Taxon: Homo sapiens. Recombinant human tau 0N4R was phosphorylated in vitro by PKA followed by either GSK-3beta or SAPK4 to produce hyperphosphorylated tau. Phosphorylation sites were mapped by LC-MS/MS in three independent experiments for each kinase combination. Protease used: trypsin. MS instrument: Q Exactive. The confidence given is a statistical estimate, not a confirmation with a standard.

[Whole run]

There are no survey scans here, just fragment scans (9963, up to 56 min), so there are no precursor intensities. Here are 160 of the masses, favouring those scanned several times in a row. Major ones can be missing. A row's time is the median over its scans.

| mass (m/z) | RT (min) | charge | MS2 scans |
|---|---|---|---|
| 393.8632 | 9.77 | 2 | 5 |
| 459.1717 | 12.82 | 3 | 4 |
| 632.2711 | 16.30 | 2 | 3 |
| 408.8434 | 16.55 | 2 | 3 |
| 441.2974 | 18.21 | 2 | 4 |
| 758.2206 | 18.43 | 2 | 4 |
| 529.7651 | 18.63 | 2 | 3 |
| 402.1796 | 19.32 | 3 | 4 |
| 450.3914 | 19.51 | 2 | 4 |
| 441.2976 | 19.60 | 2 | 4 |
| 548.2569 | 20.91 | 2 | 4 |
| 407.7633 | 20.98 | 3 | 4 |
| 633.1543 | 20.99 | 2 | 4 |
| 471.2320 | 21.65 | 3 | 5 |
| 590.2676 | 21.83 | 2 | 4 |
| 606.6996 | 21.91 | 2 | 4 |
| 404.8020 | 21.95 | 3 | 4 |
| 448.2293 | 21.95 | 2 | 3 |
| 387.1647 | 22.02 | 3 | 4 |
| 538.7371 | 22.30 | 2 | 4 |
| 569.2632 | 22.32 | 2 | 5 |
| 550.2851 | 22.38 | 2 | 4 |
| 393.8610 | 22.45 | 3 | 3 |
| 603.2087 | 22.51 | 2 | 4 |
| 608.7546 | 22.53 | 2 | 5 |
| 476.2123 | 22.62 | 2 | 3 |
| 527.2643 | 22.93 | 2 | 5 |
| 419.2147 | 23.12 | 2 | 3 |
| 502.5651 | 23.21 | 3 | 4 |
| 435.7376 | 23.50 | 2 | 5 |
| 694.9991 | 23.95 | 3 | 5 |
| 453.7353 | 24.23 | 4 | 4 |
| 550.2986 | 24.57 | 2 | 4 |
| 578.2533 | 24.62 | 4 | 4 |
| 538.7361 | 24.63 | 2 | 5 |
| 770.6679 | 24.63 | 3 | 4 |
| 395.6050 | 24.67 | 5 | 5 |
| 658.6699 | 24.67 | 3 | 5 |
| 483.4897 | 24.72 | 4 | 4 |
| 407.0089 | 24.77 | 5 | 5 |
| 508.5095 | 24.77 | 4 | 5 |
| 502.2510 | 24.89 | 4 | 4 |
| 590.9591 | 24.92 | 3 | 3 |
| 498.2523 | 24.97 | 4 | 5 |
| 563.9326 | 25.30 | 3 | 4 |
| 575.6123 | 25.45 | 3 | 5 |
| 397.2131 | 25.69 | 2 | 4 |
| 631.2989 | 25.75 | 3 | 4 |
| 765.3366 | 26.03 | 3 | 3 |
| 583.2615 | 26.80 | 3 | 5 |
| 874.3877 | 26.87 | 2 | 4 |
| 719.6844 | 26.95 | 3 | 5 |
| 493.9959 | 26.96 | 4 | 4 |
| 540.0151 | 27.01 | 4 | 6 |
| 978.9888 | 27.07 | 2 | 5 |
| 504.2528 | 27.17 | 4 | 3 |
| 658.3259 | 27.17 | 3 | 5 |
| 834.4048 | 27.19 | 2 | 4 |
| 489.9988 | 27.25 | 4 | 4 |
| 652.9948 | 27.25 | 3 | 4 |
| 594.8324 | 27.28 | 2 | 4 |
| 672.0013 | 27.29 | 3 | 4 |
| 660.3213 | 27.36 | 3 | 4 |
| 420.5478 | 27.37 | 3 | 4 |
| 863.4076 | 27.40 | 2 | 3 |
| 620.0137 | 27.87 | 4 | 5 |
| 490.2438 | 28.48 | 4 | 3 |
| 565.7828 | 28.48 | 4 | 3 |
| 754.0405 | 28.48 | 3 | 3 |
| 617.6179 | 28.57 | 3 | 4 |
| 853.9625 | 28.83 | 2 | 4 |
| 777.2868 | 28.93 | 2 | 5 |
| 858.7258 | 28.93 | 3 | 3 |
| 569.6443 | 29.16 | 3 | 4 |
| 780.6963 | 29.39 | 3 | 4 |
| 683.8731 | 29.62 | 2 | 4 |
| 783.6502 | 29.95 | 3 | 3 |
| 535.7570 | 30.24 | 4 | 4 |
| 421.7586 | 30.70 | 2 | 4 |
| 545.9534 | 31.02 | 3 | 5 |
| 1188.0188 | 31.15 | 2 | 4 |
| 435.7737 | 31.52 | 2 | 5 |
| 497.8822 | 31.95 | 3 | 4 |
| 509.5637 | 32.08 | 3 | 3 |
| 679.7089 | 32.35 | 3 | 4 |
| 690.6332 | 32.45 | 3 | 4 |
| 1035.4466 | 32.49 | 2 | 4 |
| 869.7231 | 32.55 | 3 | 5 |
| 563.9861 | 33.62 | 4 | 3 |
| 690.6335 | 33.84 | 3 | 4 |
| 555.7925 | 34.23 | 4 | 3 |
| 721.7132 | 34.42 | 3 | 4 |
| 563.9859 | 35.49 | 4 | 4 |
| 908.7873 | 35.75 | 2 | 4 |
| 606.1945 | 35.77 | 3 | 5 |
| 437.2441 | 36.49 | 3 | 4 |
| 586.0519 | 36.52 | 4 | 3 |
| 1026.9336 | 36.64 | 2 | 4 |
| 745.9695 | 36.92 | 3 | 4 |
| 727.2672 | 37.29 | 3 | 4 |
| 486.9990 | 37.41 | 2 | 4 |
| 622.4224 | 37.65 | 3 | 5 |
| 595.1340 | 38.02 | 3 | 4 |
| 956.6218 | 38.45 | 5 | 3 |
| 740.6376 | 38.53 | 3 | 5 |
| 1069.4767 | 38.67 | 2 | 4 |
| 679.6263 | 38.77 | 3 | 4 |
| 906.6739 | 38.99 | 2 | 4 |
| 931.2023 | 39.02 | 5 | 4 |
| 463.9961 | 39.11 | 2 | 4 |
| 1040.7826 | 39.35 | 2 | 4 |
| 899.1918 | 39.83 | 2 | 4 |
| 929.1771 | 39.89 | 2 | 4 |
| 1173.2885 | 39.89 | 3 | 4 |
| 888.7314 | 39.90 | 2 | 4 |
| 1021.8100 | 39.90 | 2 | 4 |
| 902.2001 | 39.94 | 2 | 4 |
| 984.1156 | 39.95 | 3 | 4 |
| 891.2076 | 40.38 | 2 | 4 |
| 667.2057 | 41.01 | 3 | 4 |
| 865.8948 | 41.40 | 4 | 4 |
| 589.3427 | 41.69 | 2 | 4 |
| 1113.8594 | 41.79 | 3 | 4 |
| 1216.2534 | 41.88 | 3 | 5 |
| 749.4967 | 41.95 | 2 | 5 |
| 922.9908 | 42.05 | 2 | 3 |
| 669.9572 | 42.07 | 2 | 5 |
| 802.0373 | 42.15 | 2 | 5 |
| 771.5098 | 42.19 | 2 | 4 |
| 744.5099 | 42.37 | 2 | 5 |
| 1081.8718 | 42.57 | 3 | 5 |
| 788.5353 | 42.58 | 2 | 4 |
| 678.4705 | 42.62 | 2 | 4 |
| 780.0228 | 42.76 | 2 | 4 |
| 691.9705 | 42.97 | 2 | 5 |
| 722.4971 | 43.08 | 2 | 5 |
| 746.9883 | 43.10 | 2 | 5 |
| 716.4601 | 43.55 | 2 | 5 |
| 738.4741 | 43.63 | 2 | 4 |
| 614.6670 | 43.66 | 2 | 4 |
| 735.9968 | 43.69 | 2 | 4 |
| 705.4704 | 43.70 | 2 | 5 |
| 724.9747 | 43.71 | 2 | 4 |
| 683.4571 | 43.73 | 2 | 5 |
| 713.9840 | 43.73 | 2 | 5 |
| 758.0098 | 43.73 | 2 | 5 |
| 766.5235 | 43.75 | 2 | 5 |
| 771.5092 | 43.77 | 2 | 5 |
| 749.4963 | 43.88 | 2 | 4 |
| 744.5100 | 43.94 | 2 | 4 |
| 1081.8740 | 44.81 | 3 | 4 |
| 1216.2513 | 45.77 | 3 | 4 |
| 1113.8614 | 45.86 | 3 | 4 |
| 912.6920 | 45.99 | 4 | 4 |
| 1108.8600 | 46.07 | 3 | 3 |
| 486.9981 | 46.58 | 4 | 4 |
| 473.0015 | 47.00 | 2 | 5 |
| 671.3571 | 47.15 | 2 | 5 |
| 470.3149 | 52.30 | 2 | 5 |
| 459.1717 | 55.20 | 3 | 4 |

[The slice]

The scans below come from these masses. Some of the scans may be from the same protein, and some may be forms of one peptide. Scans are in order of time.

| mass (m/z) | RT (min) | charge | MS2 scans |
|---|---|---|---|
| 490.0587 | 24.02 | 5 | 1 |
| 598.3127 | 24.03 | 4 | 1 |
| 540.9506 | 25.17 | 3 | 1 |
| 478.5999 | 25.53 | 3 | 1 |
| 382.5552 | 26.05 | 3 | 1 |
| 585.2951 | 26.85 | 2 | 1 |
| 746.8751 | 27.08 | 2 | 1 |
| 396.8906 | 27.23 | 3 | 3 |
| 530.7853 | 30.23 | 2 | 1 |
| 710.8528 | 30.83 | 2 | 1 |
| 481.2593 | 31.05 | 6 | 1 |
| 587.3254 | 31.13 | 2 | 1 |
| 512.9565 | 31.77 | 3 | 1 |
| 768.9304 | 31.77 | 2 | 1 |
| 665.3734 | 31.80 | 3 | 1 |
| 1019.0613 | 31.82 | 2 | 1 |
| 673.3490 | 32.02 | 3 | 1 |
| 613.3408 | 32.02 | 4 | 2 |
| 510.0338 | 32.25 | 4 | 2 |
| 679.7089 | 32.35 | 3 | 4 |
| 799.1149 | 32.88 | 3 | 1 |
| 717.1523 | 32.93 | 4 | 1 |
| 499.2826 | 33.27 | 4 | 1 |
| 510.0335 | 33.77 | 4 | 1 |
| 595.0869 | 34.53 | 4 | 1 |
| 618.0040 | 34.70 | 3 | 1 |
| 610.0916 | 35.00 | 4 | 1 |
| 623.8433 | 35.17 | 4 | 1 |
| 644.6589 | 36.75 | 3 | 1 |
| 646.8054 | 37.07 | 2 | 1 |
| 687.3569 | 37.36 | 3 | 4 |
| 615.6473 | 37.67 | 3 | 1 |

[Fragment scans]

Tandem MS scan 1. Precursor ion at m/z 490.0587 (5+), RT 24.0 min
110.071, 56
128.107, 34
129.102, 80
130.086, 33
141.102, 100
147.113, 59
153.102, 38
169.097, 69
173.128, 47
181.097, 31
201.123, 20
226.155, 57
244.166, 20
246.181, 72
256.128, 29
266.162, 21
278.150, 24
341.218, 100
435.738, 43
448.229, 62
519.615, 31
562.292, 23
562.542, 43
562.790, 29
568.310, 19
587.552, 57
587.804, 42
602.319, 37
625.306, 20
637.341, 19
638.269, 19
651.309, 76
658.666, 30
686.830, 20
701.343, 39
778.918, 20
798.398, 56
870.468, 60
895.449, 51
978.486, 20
Matched peaks: 147.113 -> y1 | 246.181 -> y2 | 870.468 -> y9 | 435.738 -> y9++ | 568.310 -> y11++ | 778.918 -> y15++ | 519.615 -> y15+++ | 658.666 -> y19+++ | 201.123 -> b2 | 129.102 -> y1-H2O | 130.086 -> y1-NH3 | 978.486 -> b19-NH3++ | 173.128 -> a2 | 110.071 -> immonium H
ID: VTSK(+57.02)C(+57.02)GSLGNIHHKPGGGQVEVK, probability 0.15 or VTSKC(+57.02)GSLGNIH(+57.02)HKPGGGQVEVK, probability 0.15

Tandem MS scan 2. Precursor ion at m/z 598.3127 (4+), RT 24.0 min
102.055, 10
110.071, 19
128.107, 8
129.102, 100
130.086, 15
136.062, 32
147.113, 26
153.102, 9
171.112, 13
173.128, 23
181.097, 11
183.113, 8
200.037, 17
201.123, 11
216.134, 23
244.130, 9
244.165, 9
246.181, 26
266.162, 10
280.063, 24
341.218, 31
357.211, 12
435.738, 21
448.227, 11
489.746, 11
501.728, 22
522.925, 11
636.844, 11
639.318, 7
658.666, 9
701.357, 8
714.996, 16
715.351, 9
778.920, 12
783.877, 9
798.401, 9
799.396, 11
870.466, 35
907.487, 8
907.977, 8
Matched peaks: 147.113 -> y1 | 246.181 -> y2 | 870.466 -> y9 | 435.738 -> y9++ | 636.844 -> y12++ | 778.920 -> y15++ | 907.487 -> y18++ | 658.666 -> y19+++ | 701.357 -> y20+++ | 201.123 -> b2 | 639.318 -> b19+++ | 715.351 -> b21+++ | 129.102 -> y1-H2O | 130.086 -> y1-NH3 | 357.211 -> y3-H2O | 183.113 -> b2-H2O | 173.128 -> a2 | 102.055 -> immonium E | 110.071 -> immonium H
ID: VTSKC(+57.02)GSLGNIHHKPGGGQVEVK with an M+1 precursor, probability 0.55 or VTSKC(+57.02)GSLGN(+0.98)IHHKPGGGQVEVK, probability 0.35

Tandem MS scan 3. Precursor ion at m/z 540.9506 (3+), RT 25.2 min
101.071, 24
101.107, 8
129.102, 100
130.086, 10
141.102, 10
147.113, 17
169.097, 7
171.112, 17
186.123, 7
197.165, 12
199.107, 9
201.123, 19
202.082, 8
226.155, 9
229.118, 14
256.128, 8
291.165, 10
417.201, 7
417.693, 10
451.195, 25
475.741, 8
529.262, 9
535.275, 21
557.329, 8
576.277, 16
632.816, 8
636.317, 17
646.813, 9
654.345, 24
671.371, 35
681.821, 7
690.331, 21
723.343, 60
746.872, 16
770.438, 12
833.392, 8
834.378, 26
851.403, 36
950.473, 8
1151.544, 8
Matched peaks: 147.113 -> y1 | 291.165 -> y3 | 451.195 -> y4 | 636.317 -> y5 | 723.343 -> y6 | 851.403 -> y7 | 950.473 -> y8 | 475.741 -> y8++ | 1151.544 -> y10 | 576.277 -> y10++ | 632.816 -> y11++ | 690.331 -> y12++ | 746.872 -> y13++ | 557.329 -> b5 | 671.371 -> b6 | 770.438 -> b7 | 129.102 -> y1-H2O | 130.086 -> y1-NH3 | 833.392 -> y7-H2O | 834.378 -> y7-NH3 | 417.201 -> y7-H2O++ | 417.693 -> y7-NH3++ | 681.821 -> y12-NH3++ | 654.345 -> b6-NH3 | 101.107 -> a1 | 535.275 -> prec-NH3+++ | 201.123 -> LS internal | 202.082 -> SN internal | 229.118 -> LD internal | 101.071 -> immonium Q
ID: KLDLSNVQSK(+57.02)C(+57.02)GSK, probability 0.90

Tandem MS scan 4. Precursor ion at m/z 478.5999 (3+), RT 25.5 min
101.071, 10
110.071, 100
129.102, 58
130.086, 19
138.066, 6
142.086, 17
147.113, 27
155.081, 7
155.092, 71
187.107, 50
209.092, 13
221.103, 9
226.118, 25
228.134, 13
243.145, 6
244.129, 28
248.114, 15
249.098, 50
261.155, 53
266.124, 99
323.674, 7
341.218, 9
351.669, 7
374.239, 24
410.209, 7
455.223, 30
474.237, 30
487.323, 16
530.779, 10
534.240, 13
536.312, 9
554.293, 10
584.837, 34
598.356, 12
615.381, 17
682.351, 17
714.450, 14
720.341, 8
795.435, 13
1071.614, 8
Matched peaks: 147.113 -> y1 | 261.155 -> y2 | 374.239 -> y3 | 487.323 -> y4 | 615.381 -> y5 | 714.450 -> y6 | 1071.614 -> y10 | 536.312 -> y10++ | 584.837 -> y11++ | 266.124 -> b2 | 534.240 -> b6 | 720.341 -> b7 | 410.209 -> b8++ | 474.237 -> b9++ | 530.779 -> b10++ | 129.102 -> y1-H2O | 130.086 -> y1-NH3 | 243.145 -> y2-H2O | 244.129 -> y2-NH3 | 598.356 -> y5-NH3 | 248.114 -> b2-H2O | 249.098 -> b2-NH3 | 351.669 -> b7-H2O++ | 155.081 -> PG internal | 226.118 -> QP internal | 228.134 -> VQ internal | 341.218 -> VQI internal | 455.223 -> PGGGK(+58.01) internal | 554.293 -> PGGGK(+58.01)V internal | 101.071 -> immonium Q | 110.071 -> immonium H
ID: HQPGGGK(+58.01)VQIINK, probability 0.75

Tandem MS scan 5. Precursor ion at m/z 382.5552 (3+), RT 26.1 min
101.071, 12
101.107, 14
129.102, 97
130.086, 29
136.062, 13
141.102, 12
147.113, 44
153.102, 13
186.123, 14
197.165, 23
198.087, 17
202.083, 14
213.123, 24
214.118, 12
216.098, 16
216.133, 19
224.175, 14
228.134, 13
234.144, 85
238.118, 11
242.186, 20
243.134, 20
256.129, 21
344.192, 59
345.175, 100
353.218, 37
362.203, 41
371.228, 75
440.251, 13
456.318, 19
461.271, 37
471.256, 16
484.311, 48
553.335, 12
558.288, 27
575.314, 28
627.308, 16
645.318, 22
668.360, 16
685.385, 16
Matched peaks: nothing assigned
ID: no reliable match

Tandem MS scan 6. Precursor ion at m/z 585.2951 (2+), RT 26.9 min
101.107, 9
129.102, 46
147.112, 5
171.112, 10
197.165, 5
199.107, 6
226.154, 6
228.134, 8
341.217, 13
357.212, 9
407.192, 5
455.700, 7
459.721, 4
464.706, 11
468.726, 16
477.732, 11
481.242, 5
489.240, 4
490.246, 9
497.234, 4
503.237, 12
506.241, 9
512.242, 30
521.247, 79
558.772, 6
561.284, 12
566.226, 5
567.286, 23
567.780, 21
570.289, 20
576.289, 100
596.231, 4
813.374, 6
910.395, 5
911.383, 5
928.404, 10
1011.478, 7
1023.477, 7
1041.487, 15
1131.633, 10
Matched peaks: nothing assigned
ID: none found

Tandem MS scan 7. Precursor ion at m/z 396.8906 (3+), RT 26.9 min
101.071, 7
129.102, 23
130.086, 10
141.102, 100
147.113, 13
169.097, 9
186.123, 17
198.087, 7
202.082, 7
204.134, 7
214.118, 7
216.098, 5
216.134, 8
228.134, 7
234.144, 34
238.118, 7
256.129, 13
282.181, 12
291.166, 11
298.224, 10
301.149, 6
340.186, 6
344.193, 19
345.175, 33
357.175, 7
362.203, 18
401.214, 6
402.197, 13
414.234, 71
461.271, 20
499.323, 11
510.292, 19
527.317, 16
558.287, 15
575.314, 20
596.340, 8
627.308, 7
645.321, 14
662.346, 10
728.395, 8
Matched peaks: 147.113 -> y1 | 234.144 -> y2 | 362.203 -> y3 | 461.271 -> y4 | 575.314 -> y5 | 662.346 -> y6 | 186.123 -> b1 | 414.234 -> b3 | 527.317 -> b4 | 728.395 -> b6 | 129.102 -> y1-H2O | 130.086 -> y1-NH3 | 216.134 -> y2-H2O | 344.193 -> y3-H2O | 345.175 -> y3-NH3 | 558.287 -> y5-NH3 | 645.321 -> y6-NH3 | 282.181 -> b2-NH3 | 141.102 -> b2-H2O++ | 510.292 -> b4-NH3 | 596.340 -> b5-H2O | 499.323 -> a4 | 198.087 -> QS-H2O internal | 202.082 -> SN internal | 214.118 -> NV internal | 216.098 -> QS internal | 228.134 -> VQ internal | 301.149 -> SNV internal | 101.071 -> immonium Q
ID: (+57.02)-KLDLSNVQSK, probability 0.85

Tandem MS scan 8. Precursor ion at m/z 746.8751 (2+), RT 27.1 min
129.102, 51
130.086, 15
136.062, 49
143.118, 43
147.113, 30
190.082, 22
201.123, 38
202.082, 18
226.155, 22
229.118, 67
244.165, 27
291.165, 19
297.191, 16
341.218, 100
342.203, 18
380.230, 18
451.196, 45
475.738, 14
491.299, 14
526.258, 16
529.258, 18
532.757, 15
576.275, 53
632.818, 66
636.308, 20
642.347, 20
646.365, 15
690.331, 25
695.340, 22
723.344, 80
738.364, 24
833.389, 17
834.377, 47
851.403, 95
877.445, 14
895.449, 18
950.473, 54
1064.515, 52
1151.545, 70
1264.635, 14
Relative to scan 3, the neutral mass is about 128.09 Da lighter. The peaks in common include scan 3's y6, y7, y8, y8++, y10, y10++, y11++ and y12++. Shifted by that mass: that scan's b7 to 642.347 (b6 here).
Matched peaks: 147.113 -> y1 | 291.165 -> y3 | 451.196 -> y4 | 636.308 -> y5 | 723.344 -> y6 | 851.403 -> y7 | 950.473 -> y8 | 475.738 -> y8++ | 1064.515 -> y9 | 532.757 -> y9++ | 1151.545 -> y10 | 576.275 -> y10++ | 1264.635 -> y11 | 632.818 -> y11++ | 690.331 -> y12++ | 229.118 -> b2 | 342.203 -> b3 | 642.347 -> b6 | 129.102 -> y1-H2O | 130.086 -> y1-NH3 | 833.389 -> y7-H2O | 834.377 -> y7-NH3 | 201.123 -> a2 | 738.364 -> prec-NH3++ | 202.082 -> SN internal
ID: LDLSNVQSK(+57.02)C(+57.02)GSK, probability 0.90

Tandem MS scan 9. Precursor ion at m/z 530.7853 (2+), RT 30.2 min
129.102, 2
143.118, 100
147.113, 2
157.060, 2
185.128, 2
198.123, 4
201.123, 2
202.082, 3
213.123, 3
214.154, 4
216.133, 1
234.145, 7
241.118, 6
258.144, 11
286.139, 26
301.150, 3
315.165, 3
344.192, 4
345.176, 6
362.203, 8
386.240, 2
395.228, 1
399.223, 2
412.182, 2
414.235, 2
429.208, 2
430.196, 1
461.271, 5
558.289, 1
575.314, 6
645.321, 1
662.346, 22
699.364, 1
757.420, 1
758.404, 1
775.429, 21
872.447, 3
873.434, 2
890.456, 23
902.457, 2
Against scan 7, this peptide measures about 128.09 Da lighter. Recurring here: that scan's y1, y2, y3, y4, y5 and y6. Moved by the same mass: that scan's b3 to 286.139 (b2 here), b4 to 399.223 (b3 here).
Matched peaks: 147.113 -> y1 | 234.145 -> y2 | 362.203 -> y3 | 461.271 -> y4 | 575.314 -> y5 | 662.346 -> y6 | 775.429 -> y7 | 890.456 -> y8 | 286.139 -> b2 | 399.223 -> b3 | 699.364 -> b6 | 129.102 -> y1-H2O | 216.133 -> y2-H2O | 344.192 -> y3-H2O | 345.176 -> y3-NH3 | 558.289 -> y5-NH3 | 645.321 -> y6-NH3 | 757.420 -> y7-H2O | 758.404 -> y7-NH3 | 872.447 -> y8-H2O | 873.434 -> y8-NH3 | 143.118 -> a1 | 258.144 -> a2 | 201.123 -> LS internal | 202.082 -> SN internal | 301.150 -> SNV internal | 315.165 -> LSN internal | 414.235 -> LSNV internal | 429.208 -> SNVQ internal | 430.196 -> DLSN internal
ID: (+57.02)-LDLSNVQSK, probability 0.80

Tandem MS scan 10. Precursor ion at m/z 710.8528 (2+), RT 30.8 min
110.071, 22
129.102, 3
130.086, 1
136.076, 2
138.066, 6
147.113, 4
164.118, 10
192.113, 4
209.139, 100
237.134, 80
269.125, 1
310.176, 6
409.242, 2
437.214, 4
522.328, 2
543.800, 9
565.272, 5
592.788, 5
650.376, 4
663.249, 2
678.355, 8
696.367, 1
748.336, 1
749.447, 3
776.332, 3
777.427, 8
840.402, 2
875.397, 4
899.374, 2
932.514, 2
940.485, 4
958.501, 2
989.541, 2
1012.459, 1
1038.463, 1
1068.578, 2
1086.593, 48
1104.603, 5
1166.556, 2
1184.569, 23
Matched peaks: 147.113 -> y1 | 310.176 -> y2 | 409.242 -> y3 | 522.328 -> y4 | 749.447 -> y6 | 1184.569 -> y11 | 592.788 -> y11++ | 237.134 -> b2 | 899.374 -> b9 | 1012.459 -> b10 | 129.102 -> y1-H2O | 130.086 -> y1-NH3 | 932.514 -> y9-H3PO4 | 989.541 -> y10-H3PO4 | 1086.593 -> y11-H3PO4 | 1166.556 -> y11-H2O | 543.800 -> y11-H3PO4++ | 209.139 -> a2 | 269.125 -> PGGG internal | 110.071 -> immonium H | 136.076 -> immonium Y
ID: HVPGGGS(+79.97)VQIVYK, probability 0.99

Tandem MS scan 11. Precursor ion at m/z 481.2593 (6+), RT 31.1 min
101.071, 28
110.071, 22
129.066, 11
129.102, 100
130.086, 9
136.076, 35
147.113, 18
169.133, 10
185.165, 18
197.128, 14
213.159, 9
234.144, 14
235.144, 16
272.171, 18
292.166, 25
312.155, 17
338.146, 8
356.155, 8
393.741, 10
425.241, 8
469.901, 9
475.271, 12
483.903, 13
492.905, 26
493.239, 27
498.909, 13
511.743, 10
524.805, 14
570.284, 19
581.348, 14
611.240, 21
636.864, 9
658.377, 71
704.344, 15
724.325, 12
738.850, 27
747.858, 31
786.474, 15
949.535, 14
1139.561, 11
Matched peaks: 147.113 -> y1 | 234.144 -> y2 | 658.377 -> y6 | 786.474 -> y7 | 393.741 -> y7++ | 949.535 -> y8 | 475.271 -> y8++ | 524.805 -> y9++ | 581.348 -> y10++ | 1139.561 -> b10 | 570.284 -> b10++ | 704.344 -> b14++ | 469.901 -> b14+++ | 747.858 -> b15++ | 498.909 -> b15+++ | 129.102 -> y1-H2O | 130.086 -> y1-NH3 | 636.864 -> y11-NH3++ | 511.743 -> b9-H2O++ | 738.850 -> b15-H2O++ | 169.133 -> VP-CO internal | 185.165 -> IV-CO internal | 197.128 -> VP internal | 213.159 -> IV internal | 292.166 -> YK internal | 312.155 -> PVD internal | 356.155 -> PGGGS internal | 425.241 -> PVDL internal | 101.071 -> immonium Q | 110.071 -> immonium H | 136.076 -> immonium Y
ID: C(+57.02)GSKDNIKHVPGGGSVQIVYKPVDLSK, probability 0.90

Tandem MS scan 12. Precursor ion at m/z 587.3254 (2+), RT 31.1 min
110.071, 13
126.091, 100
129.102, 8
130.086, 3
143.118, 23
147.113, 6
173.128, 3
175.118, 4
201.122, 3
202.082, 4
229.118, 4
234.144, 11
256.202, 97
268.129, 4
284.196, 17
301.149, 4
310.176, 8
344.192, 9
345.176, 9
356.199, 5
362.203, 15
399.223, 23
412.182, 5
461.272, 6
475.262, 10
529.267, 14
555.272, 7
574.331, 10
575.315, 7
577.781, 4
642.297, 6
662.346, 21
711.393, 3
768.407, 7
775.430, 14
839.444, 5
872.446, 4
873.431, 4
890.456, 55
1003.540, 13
Compared with scan 7, this peptide measures about 15.01 Da lighter. The peaks in common include that scan's y1, y2, y3, y4, y5 and y6. Moved by the same mass: scan 7's b3 to 399.223.
Matched peaks: 147.113 -> y1 | 234.144 -> y2 | 362.203 -> y3 | 461.272 -> y4 | 575.315 -> y5 | 662.346 -> y6 | 775.430 -> y7 | 890.456 -> y8 | 1003.540 -> y9 | 284.196 -> b2 | 399.223 -> b3 | 129.102 -> y1-H2O | 130.086 -> y1-NH3 | 344.192 -> y3-H2O | 345.176 -> y3-NH3 | 872.446 -> y8-H2O | 873.431 -> y8-NH3 | 143.118 -> a1 | 256.202 -> a2 | 173.128 -> LS-CO internal | 201.122 -> LS internal | 202.082 -> SN internal | 229.118 -> LD internal | 301.149 -> SNV internal | 126.091 -> immonium K(ac)-NH3
ID: K(+42.01)LDLSNVQSK, probability 0.90

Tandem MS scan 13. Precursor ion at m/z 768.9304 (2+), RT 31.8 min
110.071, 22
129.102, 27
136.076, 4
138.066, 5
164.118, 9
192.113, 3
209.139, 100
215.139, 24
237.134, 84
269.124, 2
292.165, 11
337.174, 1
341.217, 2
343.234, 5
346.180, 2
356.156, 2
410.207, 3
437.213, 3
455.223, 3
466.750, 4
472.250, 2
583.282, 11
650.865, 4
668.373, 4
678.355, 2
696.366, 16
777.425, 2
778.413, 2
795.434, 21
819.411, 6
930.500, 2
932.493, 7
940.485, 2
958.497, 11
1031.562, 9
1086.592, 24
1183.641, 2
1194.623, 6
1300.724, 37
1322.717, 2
Relative to scan 10, this peptide measures about 116.16 Da heavier. Recurring here: scan 10's b2. Shifted by that mass, divided by the ion's charge: scan 10's y11 to 1300.724 (y13 here), y11++ to 650.865 (y13++ here).
Matched peaks: 215.139 -> y2 | 343.234 -> y3 | 1300.724 -> y13 | 650.865 -> y13++ | 237.134 -> b2 | 346.180 -> b8++ | 819.411 -> b9 | 410.207 -> b9++ | 932.493 -> b10 | 466.750 -> b10++ | 1031.562 -> b11 | 1194.623 -> b12 | 1322.717 -> b13 | 337.174 -> b8-H2O++ | 209.139 -> a2 | 269.124 -> PGGG internal | 292.165 -> YK internal | 341.217 -> VQI internal | 356.156 -> PGGGS internal | 455.223 -> PGGGSV internal | 110.071 -> immonium H | 136.076 -> immonium Y
ID: HVPGGGSVQIVYKPV, probability 0.99

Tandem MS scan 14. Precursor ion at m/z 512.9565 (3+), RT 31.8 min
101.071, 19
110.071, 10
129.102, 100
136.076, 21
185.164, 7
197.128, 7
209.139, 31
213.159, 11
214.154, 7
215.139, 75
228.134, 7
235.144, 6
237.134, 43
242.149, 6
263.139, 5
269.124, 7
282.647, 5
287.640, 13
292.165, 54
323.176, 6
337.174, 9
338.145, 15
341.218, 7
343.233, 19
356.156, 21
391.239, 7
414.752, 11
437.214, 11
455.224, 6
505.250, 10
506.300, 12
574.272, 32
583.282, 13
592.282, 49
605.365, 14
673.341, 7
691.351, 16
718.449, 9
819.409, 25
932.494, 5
The same neutral mass as scan 13, at another charge and at about the same time. The peaks in common include that scan's b2, b9, b10, y2 and y3.
Matched peaks: 215.139 -> y2 | 343.233 -> y3 | 506.300 -> y4 | 605.365 -> y5 | 718.449 -> y6 | 237.134 -> b2 | 505.250 -> b6 | 592.282 -> b7 | 691.351 -> b8 | 819.409 -> b9 | 932.494 -> b10 | 197.128 -> y2-H2O | 574.272 -> b7-H2O | 287.640 -> b7-H2O++ | 673.341 -> b8-H2O | 337.174 -> b8-H2O++ | 209.139 -> a2 | 185.164 -> IV-CO internal | 213.159 -> IV internal | 214.154 -> QI-CO internal | 228.134 -> VQ internal | 235.144 -> VY-CO internal | 242.149 -> QI internal | 263.139 -> VY internal | 269.124 -> PGGG internal | 292.165 -> YK internal | 341.218 -> VQI internal | 356.156 -> PGGGS internal | 455.224 -> PGGGSV internal | 101.071 -> immonium Q | 110.071 -> immonium H | 136.076 -> immonium Y
ID: HVPGGGSVQIVYKPV, probability 0.99

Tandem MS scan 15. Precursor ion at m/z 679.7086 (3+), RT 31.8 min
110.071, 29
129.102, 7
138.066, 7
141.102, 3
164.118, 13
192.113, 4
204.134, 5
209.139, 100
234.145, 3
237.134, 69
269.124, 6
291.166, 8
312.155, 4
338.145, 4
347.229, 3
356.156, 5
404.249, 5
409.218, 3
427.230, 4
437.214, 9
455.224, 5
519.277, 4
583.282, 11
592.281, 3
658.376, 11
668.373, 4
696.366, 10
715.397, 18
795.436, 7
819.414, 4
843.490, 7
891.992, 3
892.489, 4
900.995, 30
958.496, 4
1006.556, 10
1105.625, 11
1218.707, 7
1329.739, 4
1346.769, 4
Matched peaks: 204.134 -> y1 | 291.166 -> y2 | 404.249 -> y3 | 519.277 -> y4 | 715.397 -> y6 | 843.490 -> y7 | 1006.556 -> y8 | 1105.625 -> y9 | 1218.707 -> y10 | 1346.769 -> y11 | 900.995 -> y17++ | 237.134 -> b2 | 592.281 -> b7 | 819.414 -> b9 | 1329.739 -> y11-NH3 | 891.992 -> y17-H2O++ | 892.489 -> y17-NH3++ | 209.139 -> a2 | 269.124 -> PGGG internal | 312.155 -> PVD internal | 356.156 -> PGGGS internal | 455.224 -> PGGGSV internal | 110.071 -> immonium H
ID: HVPGGGSVQIVYKPVDLSK(+57.02), probability 0.35 or HVPGGGSVQIVYKPVD(+57.02)LSK, probability 0.35

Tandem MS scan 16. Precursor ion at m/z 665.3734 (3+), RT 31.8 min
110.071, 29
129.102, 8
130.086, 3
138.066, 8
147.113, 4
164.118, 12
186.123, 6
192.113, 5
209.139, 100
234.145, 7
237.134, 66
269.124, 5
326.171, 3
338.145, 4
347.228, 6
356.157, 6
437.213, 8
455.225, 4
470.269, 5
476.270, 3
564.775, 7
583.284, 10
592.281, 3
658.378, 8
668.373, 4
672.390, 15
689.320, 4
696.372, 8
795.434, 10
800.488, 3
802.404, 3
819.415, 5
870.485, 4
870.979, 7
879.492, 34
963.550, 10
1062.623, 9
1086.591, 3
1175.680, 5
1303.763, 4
Compared with scan 14, the neutral mass is about 457.25 Da heavier. Recurring here: scan 14's b2, b7 and b9. Moved by the same mass: scan 14's y2 to 672.390 (y6 here), y3 to 800.488 (y7 here), y4 to 963.550 (y8 here), y5 to 1062.623 (y9 here).
Matched peaks: 147.113 -> y1 | 234.145 -> y2 | 347.228 -> y3 | 476.270 -> y4 | 672.390 -> y6 | 800.488 -> y7 | 963.550 -> y8 | 1062.623 -> y9 | 1303.763 -> y11 | 879.492 -> y17++ | 237.134 -> b2 | 592.281 -> b7 | 819.415 -> b9 | 129.102 -> y1-H2O | 130.086 -> y1-NH3 | 870.485 -> y17-H2O++ | 870.979 -> y17-NH3++ | 209.139 -> a2 | 269.124 -> PGGG internal | 326.171 -> PVD(+14.02) internal | 356.157 -> PGGGS internal | 455.225 -> PGGGSV internal | 110.071 -> immonium H
ID: HVPGGGSVQIVYKPVD(+14.02)LSK, probability 0.90

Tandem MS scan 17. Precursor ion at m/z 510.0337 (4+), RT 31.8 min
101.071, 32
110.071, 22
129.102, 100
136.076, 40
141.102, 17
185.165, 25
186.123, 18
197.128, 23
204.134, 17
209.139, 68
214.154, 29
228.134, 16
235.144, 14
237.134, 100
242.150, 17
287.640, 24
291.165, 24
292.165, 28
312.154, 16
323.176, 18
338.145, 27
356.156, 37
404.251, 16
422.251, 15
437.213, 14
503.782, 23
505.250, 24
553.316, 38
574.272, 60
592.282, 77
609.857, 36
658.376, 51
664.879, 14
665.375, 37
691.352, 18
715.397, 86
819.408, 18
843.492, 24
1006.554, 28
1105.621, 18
Matched peaks: nothing assigned
ID: no peptide assigned

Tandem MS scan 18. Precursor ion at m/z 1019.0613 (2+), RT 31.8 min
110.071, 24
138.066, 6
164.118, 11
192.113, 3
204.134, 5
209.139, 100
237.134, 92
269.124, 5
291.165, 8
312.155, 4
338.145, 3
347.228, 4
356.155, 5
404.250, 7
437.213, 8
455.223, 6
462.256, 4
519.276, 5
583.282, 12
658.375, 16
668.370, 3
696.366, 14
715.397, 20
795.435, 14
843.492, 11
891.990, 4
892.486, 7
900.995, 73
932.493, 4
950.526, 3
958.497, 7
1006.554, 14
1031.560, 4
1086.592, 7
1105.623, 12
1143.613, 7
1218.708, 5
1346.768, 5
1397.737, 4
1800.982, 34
Matched peaks: nothing assigned
ID: unidentified

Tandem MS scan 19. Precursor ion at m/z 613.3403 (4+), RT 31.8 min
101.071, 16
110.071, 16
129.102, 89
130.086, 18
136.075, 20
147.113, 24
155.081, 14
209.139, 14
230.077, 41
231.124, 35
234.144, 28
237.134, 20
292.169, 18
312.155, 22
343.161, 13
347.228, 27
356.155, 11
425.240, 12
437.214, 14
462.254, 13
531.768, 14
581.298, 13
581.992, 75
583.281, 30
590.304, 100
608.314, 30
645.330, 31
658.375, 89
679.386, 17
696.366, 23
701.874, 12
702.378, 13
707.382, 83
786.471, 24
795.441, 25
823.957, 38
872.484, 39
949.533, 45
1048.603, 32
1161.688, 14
Against scan 11, this peptide measures about 432.18 Da lighter. Recurring here: that scan's y1, y2, y6, y7 and y8. Shifted by that mass, divided by the ion's charge: scan 11's b10 to 707.382 (b6 here), b15++ to 531.768 (b11++ here).
Matched peaks: 147.113 -> y1 | 234.144 -> y2 | 347.228 -> y3 | 462.254 -> y4 | 658.375 -> y6 | 786.471 -> y7 | 949.533 -> y8 | 1048.603 -> y9 | 1161.688 -> y10 | 795.441 -> y15++ | 823.957 -> y16++ | 872.484 -> y17++ | 581.992 -> y17+++ | 230.077 -> b2 | 343.161 -> b3 | 608.314 -> b5 | 707.382 -> b6 | 531.768 -> b11++ | 581.298 -> b12++ | 645.330 -> b13++ | 701.874 -> b14++ | 129.102 -> y1-H2O | 130.086 -> y1-NH3 | 590.304 -> b5-H2O | 679.386 -> a6 | 155.081 -> PG internal | 209.139 -> HV-CO internal | 237.134 -> HV internal | 312.155 -> PVD internal | 356.155 -> PGGGS internal | 425.240 -> PVDL internal | 101.071 -> immonium Q | 110.071 -> immonium H | 136.075 -> immonium Y | 702.378 -> b14++ iso1
ID: DNIKHVPGGGSVQIVYKPVDLSK, probability 0.99

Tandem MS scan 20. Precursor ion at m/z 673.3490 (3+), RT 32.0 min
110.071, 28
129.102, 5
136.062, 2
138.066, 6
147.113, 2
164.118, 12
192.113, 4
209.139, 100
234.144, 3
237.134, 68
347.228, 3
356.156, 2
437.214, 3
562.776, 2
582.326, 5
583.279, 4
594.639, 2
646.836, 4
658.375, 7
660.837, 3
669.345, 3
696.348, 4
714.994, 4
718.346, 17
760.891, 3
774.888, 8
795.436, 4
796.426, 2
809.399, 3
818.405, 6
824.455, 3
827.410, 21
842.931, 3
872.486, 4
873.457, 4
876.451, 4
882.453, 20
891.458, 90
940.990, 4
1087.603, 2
Matched peaks: nothing assigned
ID: no confident match

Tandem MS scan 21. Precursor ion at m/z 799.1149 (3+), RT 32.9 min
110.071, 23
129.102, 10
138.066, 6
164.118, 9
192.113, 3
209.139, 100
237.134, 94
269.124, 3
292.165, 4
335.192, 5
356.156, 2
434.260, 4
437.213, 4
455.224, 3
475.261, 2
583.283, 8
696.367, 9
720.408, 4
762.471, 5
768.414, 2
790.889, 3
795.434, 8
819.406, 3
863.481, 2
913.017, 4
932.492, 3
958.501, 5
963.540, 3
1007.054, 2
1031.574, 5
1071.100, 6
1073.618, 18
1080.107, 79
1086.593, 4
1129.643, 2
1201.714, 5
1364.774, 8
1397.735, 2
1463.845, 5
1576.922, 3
Compared with scan 14, this peptide measures about 858.48 Da heavier. The peaks in common include that scan's b2, b9 and b10. Moved by the same mass: that scan's y2 to 1073.618 (y10 here), y3 to 1201.714 (y11 here), y4 to 1364.774 (y12 here), y5 to 1463.845 (y13 here), y6 to 1576.922 (y14 here).
Matched peaks: 335.192 -> y3 | 434.260 -> y4 | 762.471 -> y7 | 1073.618 -> y10 | 1201.714 -> y11 | 1364.774 -> y12 | 1463.845 -> y13 | 1576.922 -> y14 | 1080.107 -> y21++ | 720.408 -> y21+++ | 1129.643 -> y22++ | 237.134 -> b2 | 819.406 -> b9 | 932.492 -> b10 | 129.102 -> y1-H2O | 1071.100 -> y21-H2O++ | 209.139 -> a2 | 269.124 -> PGGG internal | 292.165 -> YK internal | 356.156 -> PGGGS internal | 455.224 -> PGGGSV internal | 110.071 -> immonium H
ID: HVPGGGSVQIVYKPVDLSKVTSK, probability 0.90

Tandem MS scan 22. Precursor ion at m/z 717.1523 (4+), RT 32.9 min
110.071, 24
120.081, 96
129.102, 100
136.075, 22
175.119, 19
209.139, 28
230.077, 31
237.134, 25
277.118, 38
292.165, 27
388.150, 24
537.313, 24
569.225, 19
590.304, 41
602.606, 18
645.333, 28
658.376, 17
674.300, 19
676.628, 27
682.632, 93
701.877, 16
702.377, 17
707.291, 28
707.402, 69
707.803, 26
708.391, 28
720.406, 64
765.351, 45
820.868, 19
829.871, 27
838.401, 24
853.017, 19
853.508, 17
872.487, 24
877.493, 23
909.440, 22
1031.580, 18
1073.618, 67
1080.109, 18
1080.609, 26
Relative to scan 19, the neutral mass is about 415.25 Da heavier. Recurring here: that scan's b2, b13++ and b14++. Moved by the same mass, divided by the ion's charge: that scan's y4 to 877.493 (y8 here), y6 to 1073.618 (y10 here), y16++ to 1031.580 (y20++ here), y17++ to 1080.109 (y21++ here), y17+++ to 720.406 (y21+++ here).
Matched peaks: 877.493 -> y8 | 1073.618 -> y10 | 537.313 -> y10++ | 1031.580 -> y20++ | 1080.109 -> y21++ | 720.406 -> y21+++ | 230.077 -> b2 | 645.333 -> b13++ | 701.877 -> b14++ | 129.102 -> y1-H2O | 590.304 -> b5-H2O | 110.071 -> immonium H | 136.075 -> immonium Y | 702.377 -> b14++ iso1 | 1080.609 -> y21++ iso1
ID: DNIKHVPGGGSVQIVYKPVDLSKVTSK, probability 0.90

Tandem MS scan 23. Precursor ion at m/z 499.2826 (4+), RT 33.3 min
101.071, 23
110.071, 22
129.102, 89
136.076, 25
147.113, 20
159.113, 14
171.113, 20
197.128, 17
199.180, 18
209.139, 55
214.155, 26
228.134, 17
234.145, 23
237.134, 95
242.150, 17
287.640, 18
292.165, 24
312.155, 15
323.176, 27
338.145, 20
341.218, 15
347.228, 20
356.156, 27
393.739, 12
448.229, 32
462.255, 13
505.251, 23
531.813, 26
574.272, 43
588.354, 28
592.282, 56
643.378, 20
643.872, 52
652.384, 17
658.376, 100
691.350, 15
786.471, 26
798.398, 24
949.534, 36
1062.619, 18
Matched peaks: nothing assigned
ID: none found

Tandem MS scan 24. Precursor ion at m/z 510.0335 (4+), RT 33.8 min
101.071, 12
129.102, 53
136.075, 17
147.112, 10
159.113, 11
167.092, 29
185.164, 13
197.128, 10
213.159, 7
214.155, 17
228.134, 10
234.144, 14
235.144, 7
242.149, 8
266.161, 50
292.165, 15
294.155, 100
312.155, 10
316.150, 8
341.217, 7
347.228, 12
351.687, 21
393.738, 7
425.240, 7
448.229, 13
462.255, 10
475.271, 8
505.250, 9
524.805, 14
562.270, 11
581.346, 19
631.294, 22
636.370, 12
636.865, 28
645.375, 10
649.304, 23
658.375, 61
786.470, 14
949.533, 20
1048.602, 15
Matched peaks: 147.112 -> y1 | 234.144 -> y2 | 347.228 -> y3 | 462.255 -> y4 | 658.375 -> y6 | 786.470 -> y7 | 393.738 -> y7++ | 949.533 -> y8 | 475.271 -> y8++ | 1048.602 -> y9 | 524.805 -> y9++ | 581.346 -> y10++ | 645.375 -> y11++ | 294.155 -> b2 | 448.229 -> b4 | 505.250 -> b5 | 562.270 -> b6 | 649.304 -> b7 | 129.102 -> y1-H2O | 636.370 -> y11-H2O++ | 636.865 -> y11-NH3++ | 631.294 -> b7-H2O | 316.150 -> b7-H2O++ | 167.092 -> a1 | 266.161 -> a2 | 185.164 -> IV-CO internal | 197.128 -> VP internal | 213.159 -> IV internal | 214.155 -> QI-CO internal | 228.134 -> VQ internal | 242.149 -> QI internal | 292.165 -> YK internal | 312.155 -> PVD internal | 341.217 -> VQI internal | 425.240 -> PVDL internal | 101.071 -> immonium Q | 136.075 -> immonium Y
ID: (+57.02)-HVPGGGSVQIVYKPVDLSK, probability 0.45 or H(+57.02)VPGGGSVQIVYKPVDLSK, probability 0.30

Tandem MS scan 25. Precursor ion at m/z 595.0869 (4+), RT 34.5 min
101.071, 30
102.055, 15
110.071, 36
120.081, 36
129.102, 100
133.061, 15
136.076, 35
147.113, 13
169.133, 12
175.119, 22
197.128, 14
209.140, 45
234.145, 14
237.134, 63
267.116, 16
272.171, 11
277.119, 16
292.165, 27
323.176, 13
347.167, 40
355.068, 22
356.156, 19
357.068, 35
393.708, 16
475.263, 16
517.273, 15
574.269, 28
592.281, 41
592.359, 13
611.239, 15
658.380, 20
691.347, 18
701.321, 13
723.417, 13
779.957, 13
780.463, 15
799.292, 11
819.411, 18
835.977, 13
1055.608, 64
Matched peaks: 147.113 -> y1 | 234.145 -> y2 | 1055.608 -> y10 | 592.359 -> y11++ | 723.417 -> y13++ | 779.957 -> y14++ | 237.134 -> b2 | 592.281 -> b7 | 691.347 -> b8 | 819.411 -> b9 | 129.102 -> y1-H2O | 574.269 -> b7-H2O | 209.140 -> a2 | 169.133 -> VP-CO internal | 197.128 -> VP internal | 292.165 -> YK internal | 356.156 -> PGGGS internal | 101.071 -> immonium Q | 110.071 -> immonium H | 136.076 -> immonium Y | 780.463 -> y14++ iso1
ID: HVPGGGSVQIVYKPVDLS(-18.01)KVTSK, probability 0.15 or HVPGGGSVQIVYKPVD(-18.01)LSKVTSK, probability 0.15 or HVPGGGSVQIVYKPVDLSKVT(-18.01)SK, probability 0.05

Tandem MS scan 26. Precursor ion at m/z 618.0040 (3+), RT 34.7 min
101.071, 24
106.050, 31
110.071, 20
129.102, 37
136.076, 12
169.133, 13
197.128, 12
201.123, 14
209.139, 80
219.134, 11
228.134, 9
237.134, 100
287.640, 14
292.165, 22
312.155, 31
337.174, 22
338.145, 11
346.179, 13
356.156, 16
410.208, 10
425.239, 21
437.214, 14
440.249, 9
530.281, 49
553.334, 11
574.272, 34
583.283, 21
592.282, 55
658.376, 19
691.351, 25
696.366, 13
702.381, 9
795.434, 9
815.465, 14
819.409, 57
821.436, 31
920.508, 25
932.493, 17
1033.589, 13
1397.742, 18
Relative to scan 14, this peptide measures about 315.14 Da heavier. Shared peaks include that scan's b2, b7, b8, b9 and b10. Shifted by that mass: scan 14's y2 to 530.281 (y5 here), y3 to 658.376 (y6 here), y4 to 821.436 (y7 here), y5 to 920.508 (y8 here), y6 to 1033.589 (y9 here).
Matched peaks: 106.050 -> y1 | 219.134 -> y2 | 530.281 -> y5 | 658.376 -> y6 | 821.436 -> y7 | 920.508 -> y8 | 1033.589 -> y9 | 237.134 -> b2 | 592.282 -> b7 | 691.351 -> b8 | 346.179 -> b8++ | 819.409 -> b9 | 410.208 -> b9++ | 932.493 -> b10 | 201.123 -> y2-H2O | 574.272 -> b7-H2O | 287.640 -> b7-H2O++ | 337.174 -> b8-H2O++ | 209.139 -> a2 | 169.133 -> VP-CO internal | 197.128 -> VP internal | 228.134 -> VQ internal | 292.165 -> YK internal | 312.155 -> PVD internal | 356.156 -> PGGGS internal | 425.239 -> PVDL internal | 440.249 -> KPVD internal | 101.071 -> immonium Q | 110.071 -> immonium H | 136.076 -> immonium Y
ID: HVPGGGSVQIVYKPVDLS, probability 0.99

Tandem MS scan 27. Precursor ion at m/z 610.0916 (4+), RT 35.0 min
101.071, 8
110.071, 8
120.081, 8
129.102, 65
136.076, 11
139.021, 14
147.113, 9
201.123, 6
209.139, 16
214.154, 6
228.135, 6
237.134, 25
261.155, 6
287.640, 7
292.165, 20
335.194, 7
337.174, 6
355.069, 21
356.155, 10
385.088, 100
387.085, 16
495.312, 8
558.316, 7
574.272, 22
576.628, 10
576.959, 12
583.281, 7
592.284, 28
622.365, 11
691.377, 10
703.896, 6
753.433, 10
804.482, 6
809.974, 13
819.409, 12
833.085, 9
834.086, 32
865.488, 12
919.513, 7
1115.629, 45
Compared with scan 21, this peptide measures about 42.01 Da heavier. Shared peaks include that scan's b2, b9 and y3. Moved by the same mass: scan 21's y7 to 804.482, y10 to 1115.629.
Matched peaks: 147.113 -> y1 | 335.194 -> y3 | 804.482 -> y7 | 919.513 -> y8 | 1115.629 -> y10 | 558.316 -> y10++ | 622.365 -> y11++ | 703.896 -> y12++ | 753.433 -> y13++ | 809.974 -> y14++ | 237.134 -> b2 | 592.284 -> b7 | 819.409 -> b9 | 129.102 -> y1-H2O | 865.488 -> y15-NH3++ | 574.272 -> b7-H2O | 287.640 -> b7-H2O++ | 337.174 -> b8-H2O++ | 209.139 -> a2 | 201.123 -> LS internal | 228.135 -> VQ internal | 292.165 -> YK internal | 356.155 -> PGGGS internal | 101.071 -> immonium Q | 110.071 -> immonium H | 136.076 -> immonium Y
ID: HVPGGGSVQIVYKPVDLSK(+42.01)VTSK, probability 0.70

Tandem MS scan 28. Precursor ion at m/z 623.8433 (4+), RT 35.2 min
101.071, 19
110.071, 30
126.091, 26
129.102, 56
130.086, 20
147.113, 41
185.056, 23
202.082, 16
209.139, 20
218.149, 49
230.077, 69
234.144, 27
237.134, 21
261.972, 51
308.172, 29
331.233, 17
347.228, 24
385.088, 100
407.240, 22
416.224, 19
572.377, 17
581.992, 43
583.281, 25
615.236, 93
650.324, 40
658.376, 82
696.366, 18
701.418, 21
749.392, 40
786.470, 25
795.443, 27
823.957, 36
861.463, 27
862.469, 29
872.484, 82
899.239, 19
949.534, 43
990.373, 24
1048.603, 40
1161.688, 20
Compared with scan 19, the neutral mass is about 42.01 Da heavier. The peaks in common include that scan's y7, y8, y9, y10, y15++, y16++, y17++ and y17+++. Shifted by that mass: scan 19's b5 to 650.324, b6 to 749.392.
Matched peaks: 147.113 -> y1 | 234.144 -> y2 | 347.228 -> y3 | 658.376 -> y6 | 786.470 -> y7 | 949.534 -> y8 | 1048.603 -> y9 | 1161.688 -> y10 | 795.443 -> y15++ | 823.957 -> y16++ | 872.484 -> y17++ | 581.992 -> y17+++ | 230.077 -> b2 | 650.324 -> b5 | 749.392 -> b6 | 129.102 -> y1-H2O | 130.086 -> y1-NH3 | 202.082 -> a2 | 209.139 -> HV-CO internal | 237.134 -> HV internal | 308.172 -> K(+42.01)H internal | 407.240 -> K(+42.01)HV internal | 101.071 -> immonium Q | 110.071 -> immonium H | 126.091 -> immonium K(ac)-NH3
ID: DNIK(+42.01)HVPGGGSVQIVYKPVDLSK, probability 0.90

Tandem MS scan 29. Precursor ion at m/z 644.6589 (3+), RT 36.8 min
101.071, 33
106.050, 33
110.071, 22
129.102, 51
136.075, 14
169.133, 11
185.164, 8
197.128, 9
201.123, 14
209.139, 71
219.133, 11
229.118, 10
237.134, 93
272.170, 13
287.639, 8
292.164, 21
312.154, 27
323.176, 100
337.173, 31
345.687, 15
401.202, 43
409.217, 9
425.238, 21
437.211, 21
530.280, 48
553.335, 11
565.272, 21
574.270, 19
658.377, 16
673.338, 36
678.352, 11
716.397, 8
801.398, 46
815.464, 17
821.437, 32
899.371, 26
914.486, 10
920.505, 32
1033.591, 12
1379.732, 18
Compared with scan 26, this peptide measures about 79.96 Da heavier. Recurring here: that scan's b2, y1, y2, y5, y6, y7, y8 and y9. Moved by the same mass: scan 26's b9 to 899.371.
Matched peaks: 106.050 -> y1 | 219.133 -> y2 | 530.280 -> y5 | 658.377 -> y6 | 821.437 -> y7 | 920.505 -> y8 | 1033.591 -> y9 | 237.134 -> b2 | 899.371 -> b9 | 201.123 -> y2-H2O | 574.270 -> b7-H3PO4 | 287.639 -> b7-H3PO4++ | 673.338 -> b8-H3PO4 | 337.173 -> b8-H3PO4++ | 801.398 -> b9-H3PO4 | 401.202 -> b9-H3PO4++ | 914.486 -> b10-H3PO4 | 209.139 -> a2 | 169.133 -> VP-CO internal | 197.128 -> VP internal | 229.118 -> DL internal | 292.164 -> YK internal | 312.154 -> PVD internal | 425.238 -> PVDL internal | 101.071 -> immonium Q | 110.071 -> immonium H | 136.075 -> immonium Y
ID: HVPGGGS(+79.97)VQIVYKPVDLS, probability 0.99

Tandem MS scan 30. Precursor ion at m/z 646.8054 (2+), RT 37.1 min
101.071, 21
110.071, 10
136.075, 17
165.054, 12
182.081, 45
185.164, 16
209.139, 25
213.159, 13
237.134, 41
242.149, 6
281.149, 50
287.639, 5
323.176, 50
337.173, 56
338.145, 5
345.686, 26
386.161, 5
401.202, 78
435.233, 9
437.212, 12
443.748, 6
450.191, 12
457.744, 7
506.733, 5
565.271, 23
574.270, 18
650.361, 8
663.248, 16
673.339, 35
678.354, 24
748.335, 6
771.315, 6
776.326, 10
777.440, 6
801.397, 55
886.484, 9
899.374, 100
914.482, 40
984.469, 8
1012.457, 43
Compared with scan 10, this peptide measures about 128.09 Da lighter. The peaks in common include scan 10's b2, b9 and b10. Shifted by that mass: that scan's y2 to 182.081 (y1 here), y3 to 281.149 (y2 here).
Matched peaks: 182.081 -> y1 | 281.149 -> y2 | 237.134 -> b2 | 771.315 -> b8 | 386.161 -> b8++ | 899.374 -> b9 | 450.191 -> b9++ | 1012.457 -> b10 | 506.733 -> b10++ | 574.270 -> b7-H3PO4 | 287.639 -> b7-H3PO4++ | 673.339 -> b8-H3PO4 | 337.173 -> b8-H3PO4++ | 801.397 -> b9-H3PO4 | 401.202 -> b9-H3PO4++ | 914.482 -> b10-H3PO4 | 457.744 -> b10-H3PO4++ | 209.139 -> a2 | 984.469 -> a10 | 185.164 -> IV-CO internal | 213.159 -> IV internal | 242.149 -> QI internal | 101.071 -> immonium Q | 110.071 -> immonium H | 136.075 -> immonium Y
ID: HVPGGGS(+79.97)VQIVY, probability 0.99

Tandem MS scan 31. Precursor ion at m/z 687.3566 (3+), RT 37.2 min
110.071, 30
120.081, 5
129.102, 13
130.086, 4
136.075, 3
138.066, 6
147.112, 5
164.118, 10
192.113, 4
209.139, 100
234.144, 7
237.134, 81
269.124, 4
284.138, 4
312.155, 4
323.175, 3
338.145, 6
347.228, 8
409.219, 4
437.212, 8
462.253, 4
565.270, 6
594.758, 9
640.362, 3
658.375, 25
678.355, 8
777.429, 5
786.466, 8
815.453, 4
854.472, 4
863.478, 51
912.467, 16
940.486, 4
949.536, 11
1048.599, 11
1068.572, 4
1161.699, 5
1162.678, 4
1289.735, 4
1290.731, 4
Compared with scan 29, this peptide measures about 128.09 Da heavier. Shared peaks include that scan's b2. Moved by the same mass: scan 29's y1 to 234.144 (y2 here), y2 to 347.228 (y3 here), y5 to 658.375 (y6 here), y6 to 786.466 (y7 here), y7 to 949.536 (y8 here).
Matched peaks: 147.112 -> y1 | 234.144 -> y2 | 347.228 -> y3 | 462.253 -> y4 | 658.375 -> y6 | 786.466 -> y7 | 949.536 -> y8 | 1048.599 -> y9 | 1289.735 -> y11 | 912.467 -> y17++ | 237.134 -> b2 | 129.102 -> y1-H2O | 130.086 -> y1-NH3 | 640.362 -> y6-H2O | 863.478 -> y17-H3PO4++ | 209.139 -> a2 | 269.124 -> PGGG internal | 312.155 -> PVD internal | 110.071 -> immonium H | 136.075 -> immonium Y | 1290.731 -> y11 iso1
ID: HVPGGGS(+79.97)VQIVYKPVDLSK, probability 0.99

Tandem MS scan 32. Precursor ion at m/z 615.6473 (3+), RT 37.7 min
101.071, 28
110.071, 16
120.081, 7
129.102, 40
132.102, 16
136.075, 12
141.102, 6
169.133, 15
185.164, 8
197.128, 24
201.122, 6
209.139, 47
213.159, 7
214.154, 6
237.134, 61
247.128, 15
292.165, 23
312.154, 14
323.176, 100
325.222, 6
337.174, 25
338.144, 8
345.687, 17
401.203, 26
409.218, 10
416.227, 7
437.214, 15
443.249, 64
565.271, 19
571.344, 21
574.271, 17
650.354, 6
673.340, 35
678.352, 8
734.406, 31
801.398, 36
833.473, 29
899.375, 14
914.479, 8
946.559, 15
Relative to scan 29, the neutral mass is about 87.03 Da lighter. The peaks in common include that scan's b2 and b9. Shifted by that mass: that scan's y2 to 132.102 (y1 here), y5 to 443.249 (y4 here), y6 to 571.344 (y5 here), y7 to 734.406 (y6 here), y8 to 833.473 (y7 here).
Matched peaks: 132.102 -> y1 | 247.128 -> y2 | 443.249 -> y4 | 571.344 -> y5 | 734.406 -> y6 | 833.473 -> y7 | 946.559 -> y8 | 237.134 -> b2 | 899.375 -> b9 | 574.271 -> b7-H3PO4 | 673.340 -> b8-H3PO4 | 337.174 -> b8-H3PO4++ | 801.398 -> b9-H3PO4 | 401.203 -> b9-H3PO4++ | 914.479 -> b10-H3PO4 | 209.139 -> a2 | 169.133 -> VP-CO internal | 185.164 -> IV-CO internal | 197.128 -> VP internal | 213.159 -> IV internal | 292.165 -> YK internal | 312.154 -> PVD internal | 325.222 -> KPV internal | 101.071 -> immonium Q | 110.071 -> immonium H | 136.075 -> immonium Y
ID: HVPGGGS(+79.97)VQIVYKPVDL, probability 0.99

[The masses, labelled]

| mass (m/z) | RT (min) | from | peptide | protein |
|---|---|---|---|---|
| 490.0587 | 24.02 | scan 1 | VTSK(+57.02)C(+57.02)GSLGNIHHKPGGGQVEVK (only a guess) | MAPT, if the peptide is right |
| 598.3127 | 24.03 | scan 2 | VTSKC(+57.02)GSLGNIHHKPGGGQVEVK with an M+1 precursor (uncertain) | MAPT |
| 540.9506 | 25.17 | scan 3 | KLDLSNVQSK(+57.02)C(+57.02)GSK | MAPT |
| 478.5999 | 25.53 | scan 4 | HQPGGGK(+58.01)VQIINK (uncertain) | MAPT, if the peptide is right |
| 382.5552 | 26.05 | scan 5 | not assigned | - |
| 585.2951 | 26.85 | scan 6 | not assigned | - |
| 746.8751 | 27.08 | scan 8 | LDLSNVQSK(+57.02)C(+57.02)GSK | MAPT |
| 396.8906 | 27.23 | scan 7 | (+57.02)-KLDLSNVQSK | MAPT |
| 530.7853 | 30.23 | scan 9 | (+57.02)-LDLSNVQSK (uncertain) | MAPT, if the peptide is right |
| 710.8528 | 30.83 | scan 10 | HVPGGGS(+79.97)VQIVYK | MAPT |
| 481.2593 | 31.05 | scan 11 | C(+57.02)GSKDNIKHVPGGGSVQIVYKPVDLSK | MAPT |
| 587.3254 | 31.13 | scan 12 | K(+42.01)LDLSNVQSK | MAPT |
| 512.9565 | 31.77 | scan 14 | HVPGGGSVQIVYKPV | MAPT |
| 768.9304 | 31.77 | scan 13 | HVPGGGSVQIVYKPV | MAPT |
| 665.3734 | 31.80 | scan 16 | HVPGGGSVQIVYKPVD(+14.02)LSK | MAPT |
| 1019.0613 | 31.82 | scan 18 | not assigned | - |
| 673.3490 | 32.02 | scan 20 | not assigned | - |
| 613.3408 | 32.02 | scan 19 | DNIKHVPGGGSVQIVYKPVDLSK | MAPT |
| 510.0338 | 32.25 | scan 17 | not assigned | - |
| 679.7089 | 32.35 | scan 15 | HVPGGGSVQIVYKPVDLSK(+57.02) (only a guess) | MAPT, if the peptide is right |
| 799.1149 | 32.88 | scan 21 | HVPGGGSVQIVYKPVDLSKVTSK | MAPT |
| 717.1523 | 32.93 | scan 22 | DNIKHVPGGGSVQIVYKPVDLSKVTSK | MAPT |
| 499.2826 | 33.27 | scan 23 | not assigned | - |
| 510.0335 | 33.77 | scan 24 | (+57.02)-HVPGGGSVQIVYKPVDLSK (only a guess) | MAPT, if the peptide is right |
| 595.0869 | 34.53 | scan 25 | HVPGGGSVQIVYKPVDLS(-18.01)KVTSK (only a guess) | MAPT, if the peptide is right |
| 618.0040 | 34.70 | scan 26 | HVPGGGSVQIVYKPVDLS | MAPT |
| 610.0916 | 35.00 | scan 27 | HVPGGGSVQIVYKPVDLSK(+42.01)VTSK (uncertain) | MAPT, if the peptide is right |
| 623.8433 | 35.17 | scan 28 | DNIK(+42.01)HVPGGGSVQIVYKPVDLSK | MAPT |
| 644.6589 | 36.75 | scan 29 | HVPGGGS(+79.97)VQIVYKPVDLS | MAPT |
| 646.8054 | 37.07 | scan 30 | HVPGGGS(+79.97)VQIVY | MAPT |
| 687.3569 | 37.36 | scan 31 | HVPGGGS(+79.97)VQIVYKPVDLSK | MAPT |
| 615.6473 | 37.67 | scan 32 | HVPGGGS(+79.97)VQIVYKPVDL | MAPT |

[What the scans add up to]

- Scans 2, 3, 7, 8, 10, 11, 12, 13, 14, 16, 19, 21, 22, 26, 28, 29, 30, 31 and 32: 14 peptides of Microtubule-associated protein tau (MAPT, P10636). These scans cover residues 598-657 of its 758 residues. Scans 1, 4, 9, 15, 24, 25 and 27 may belong here too.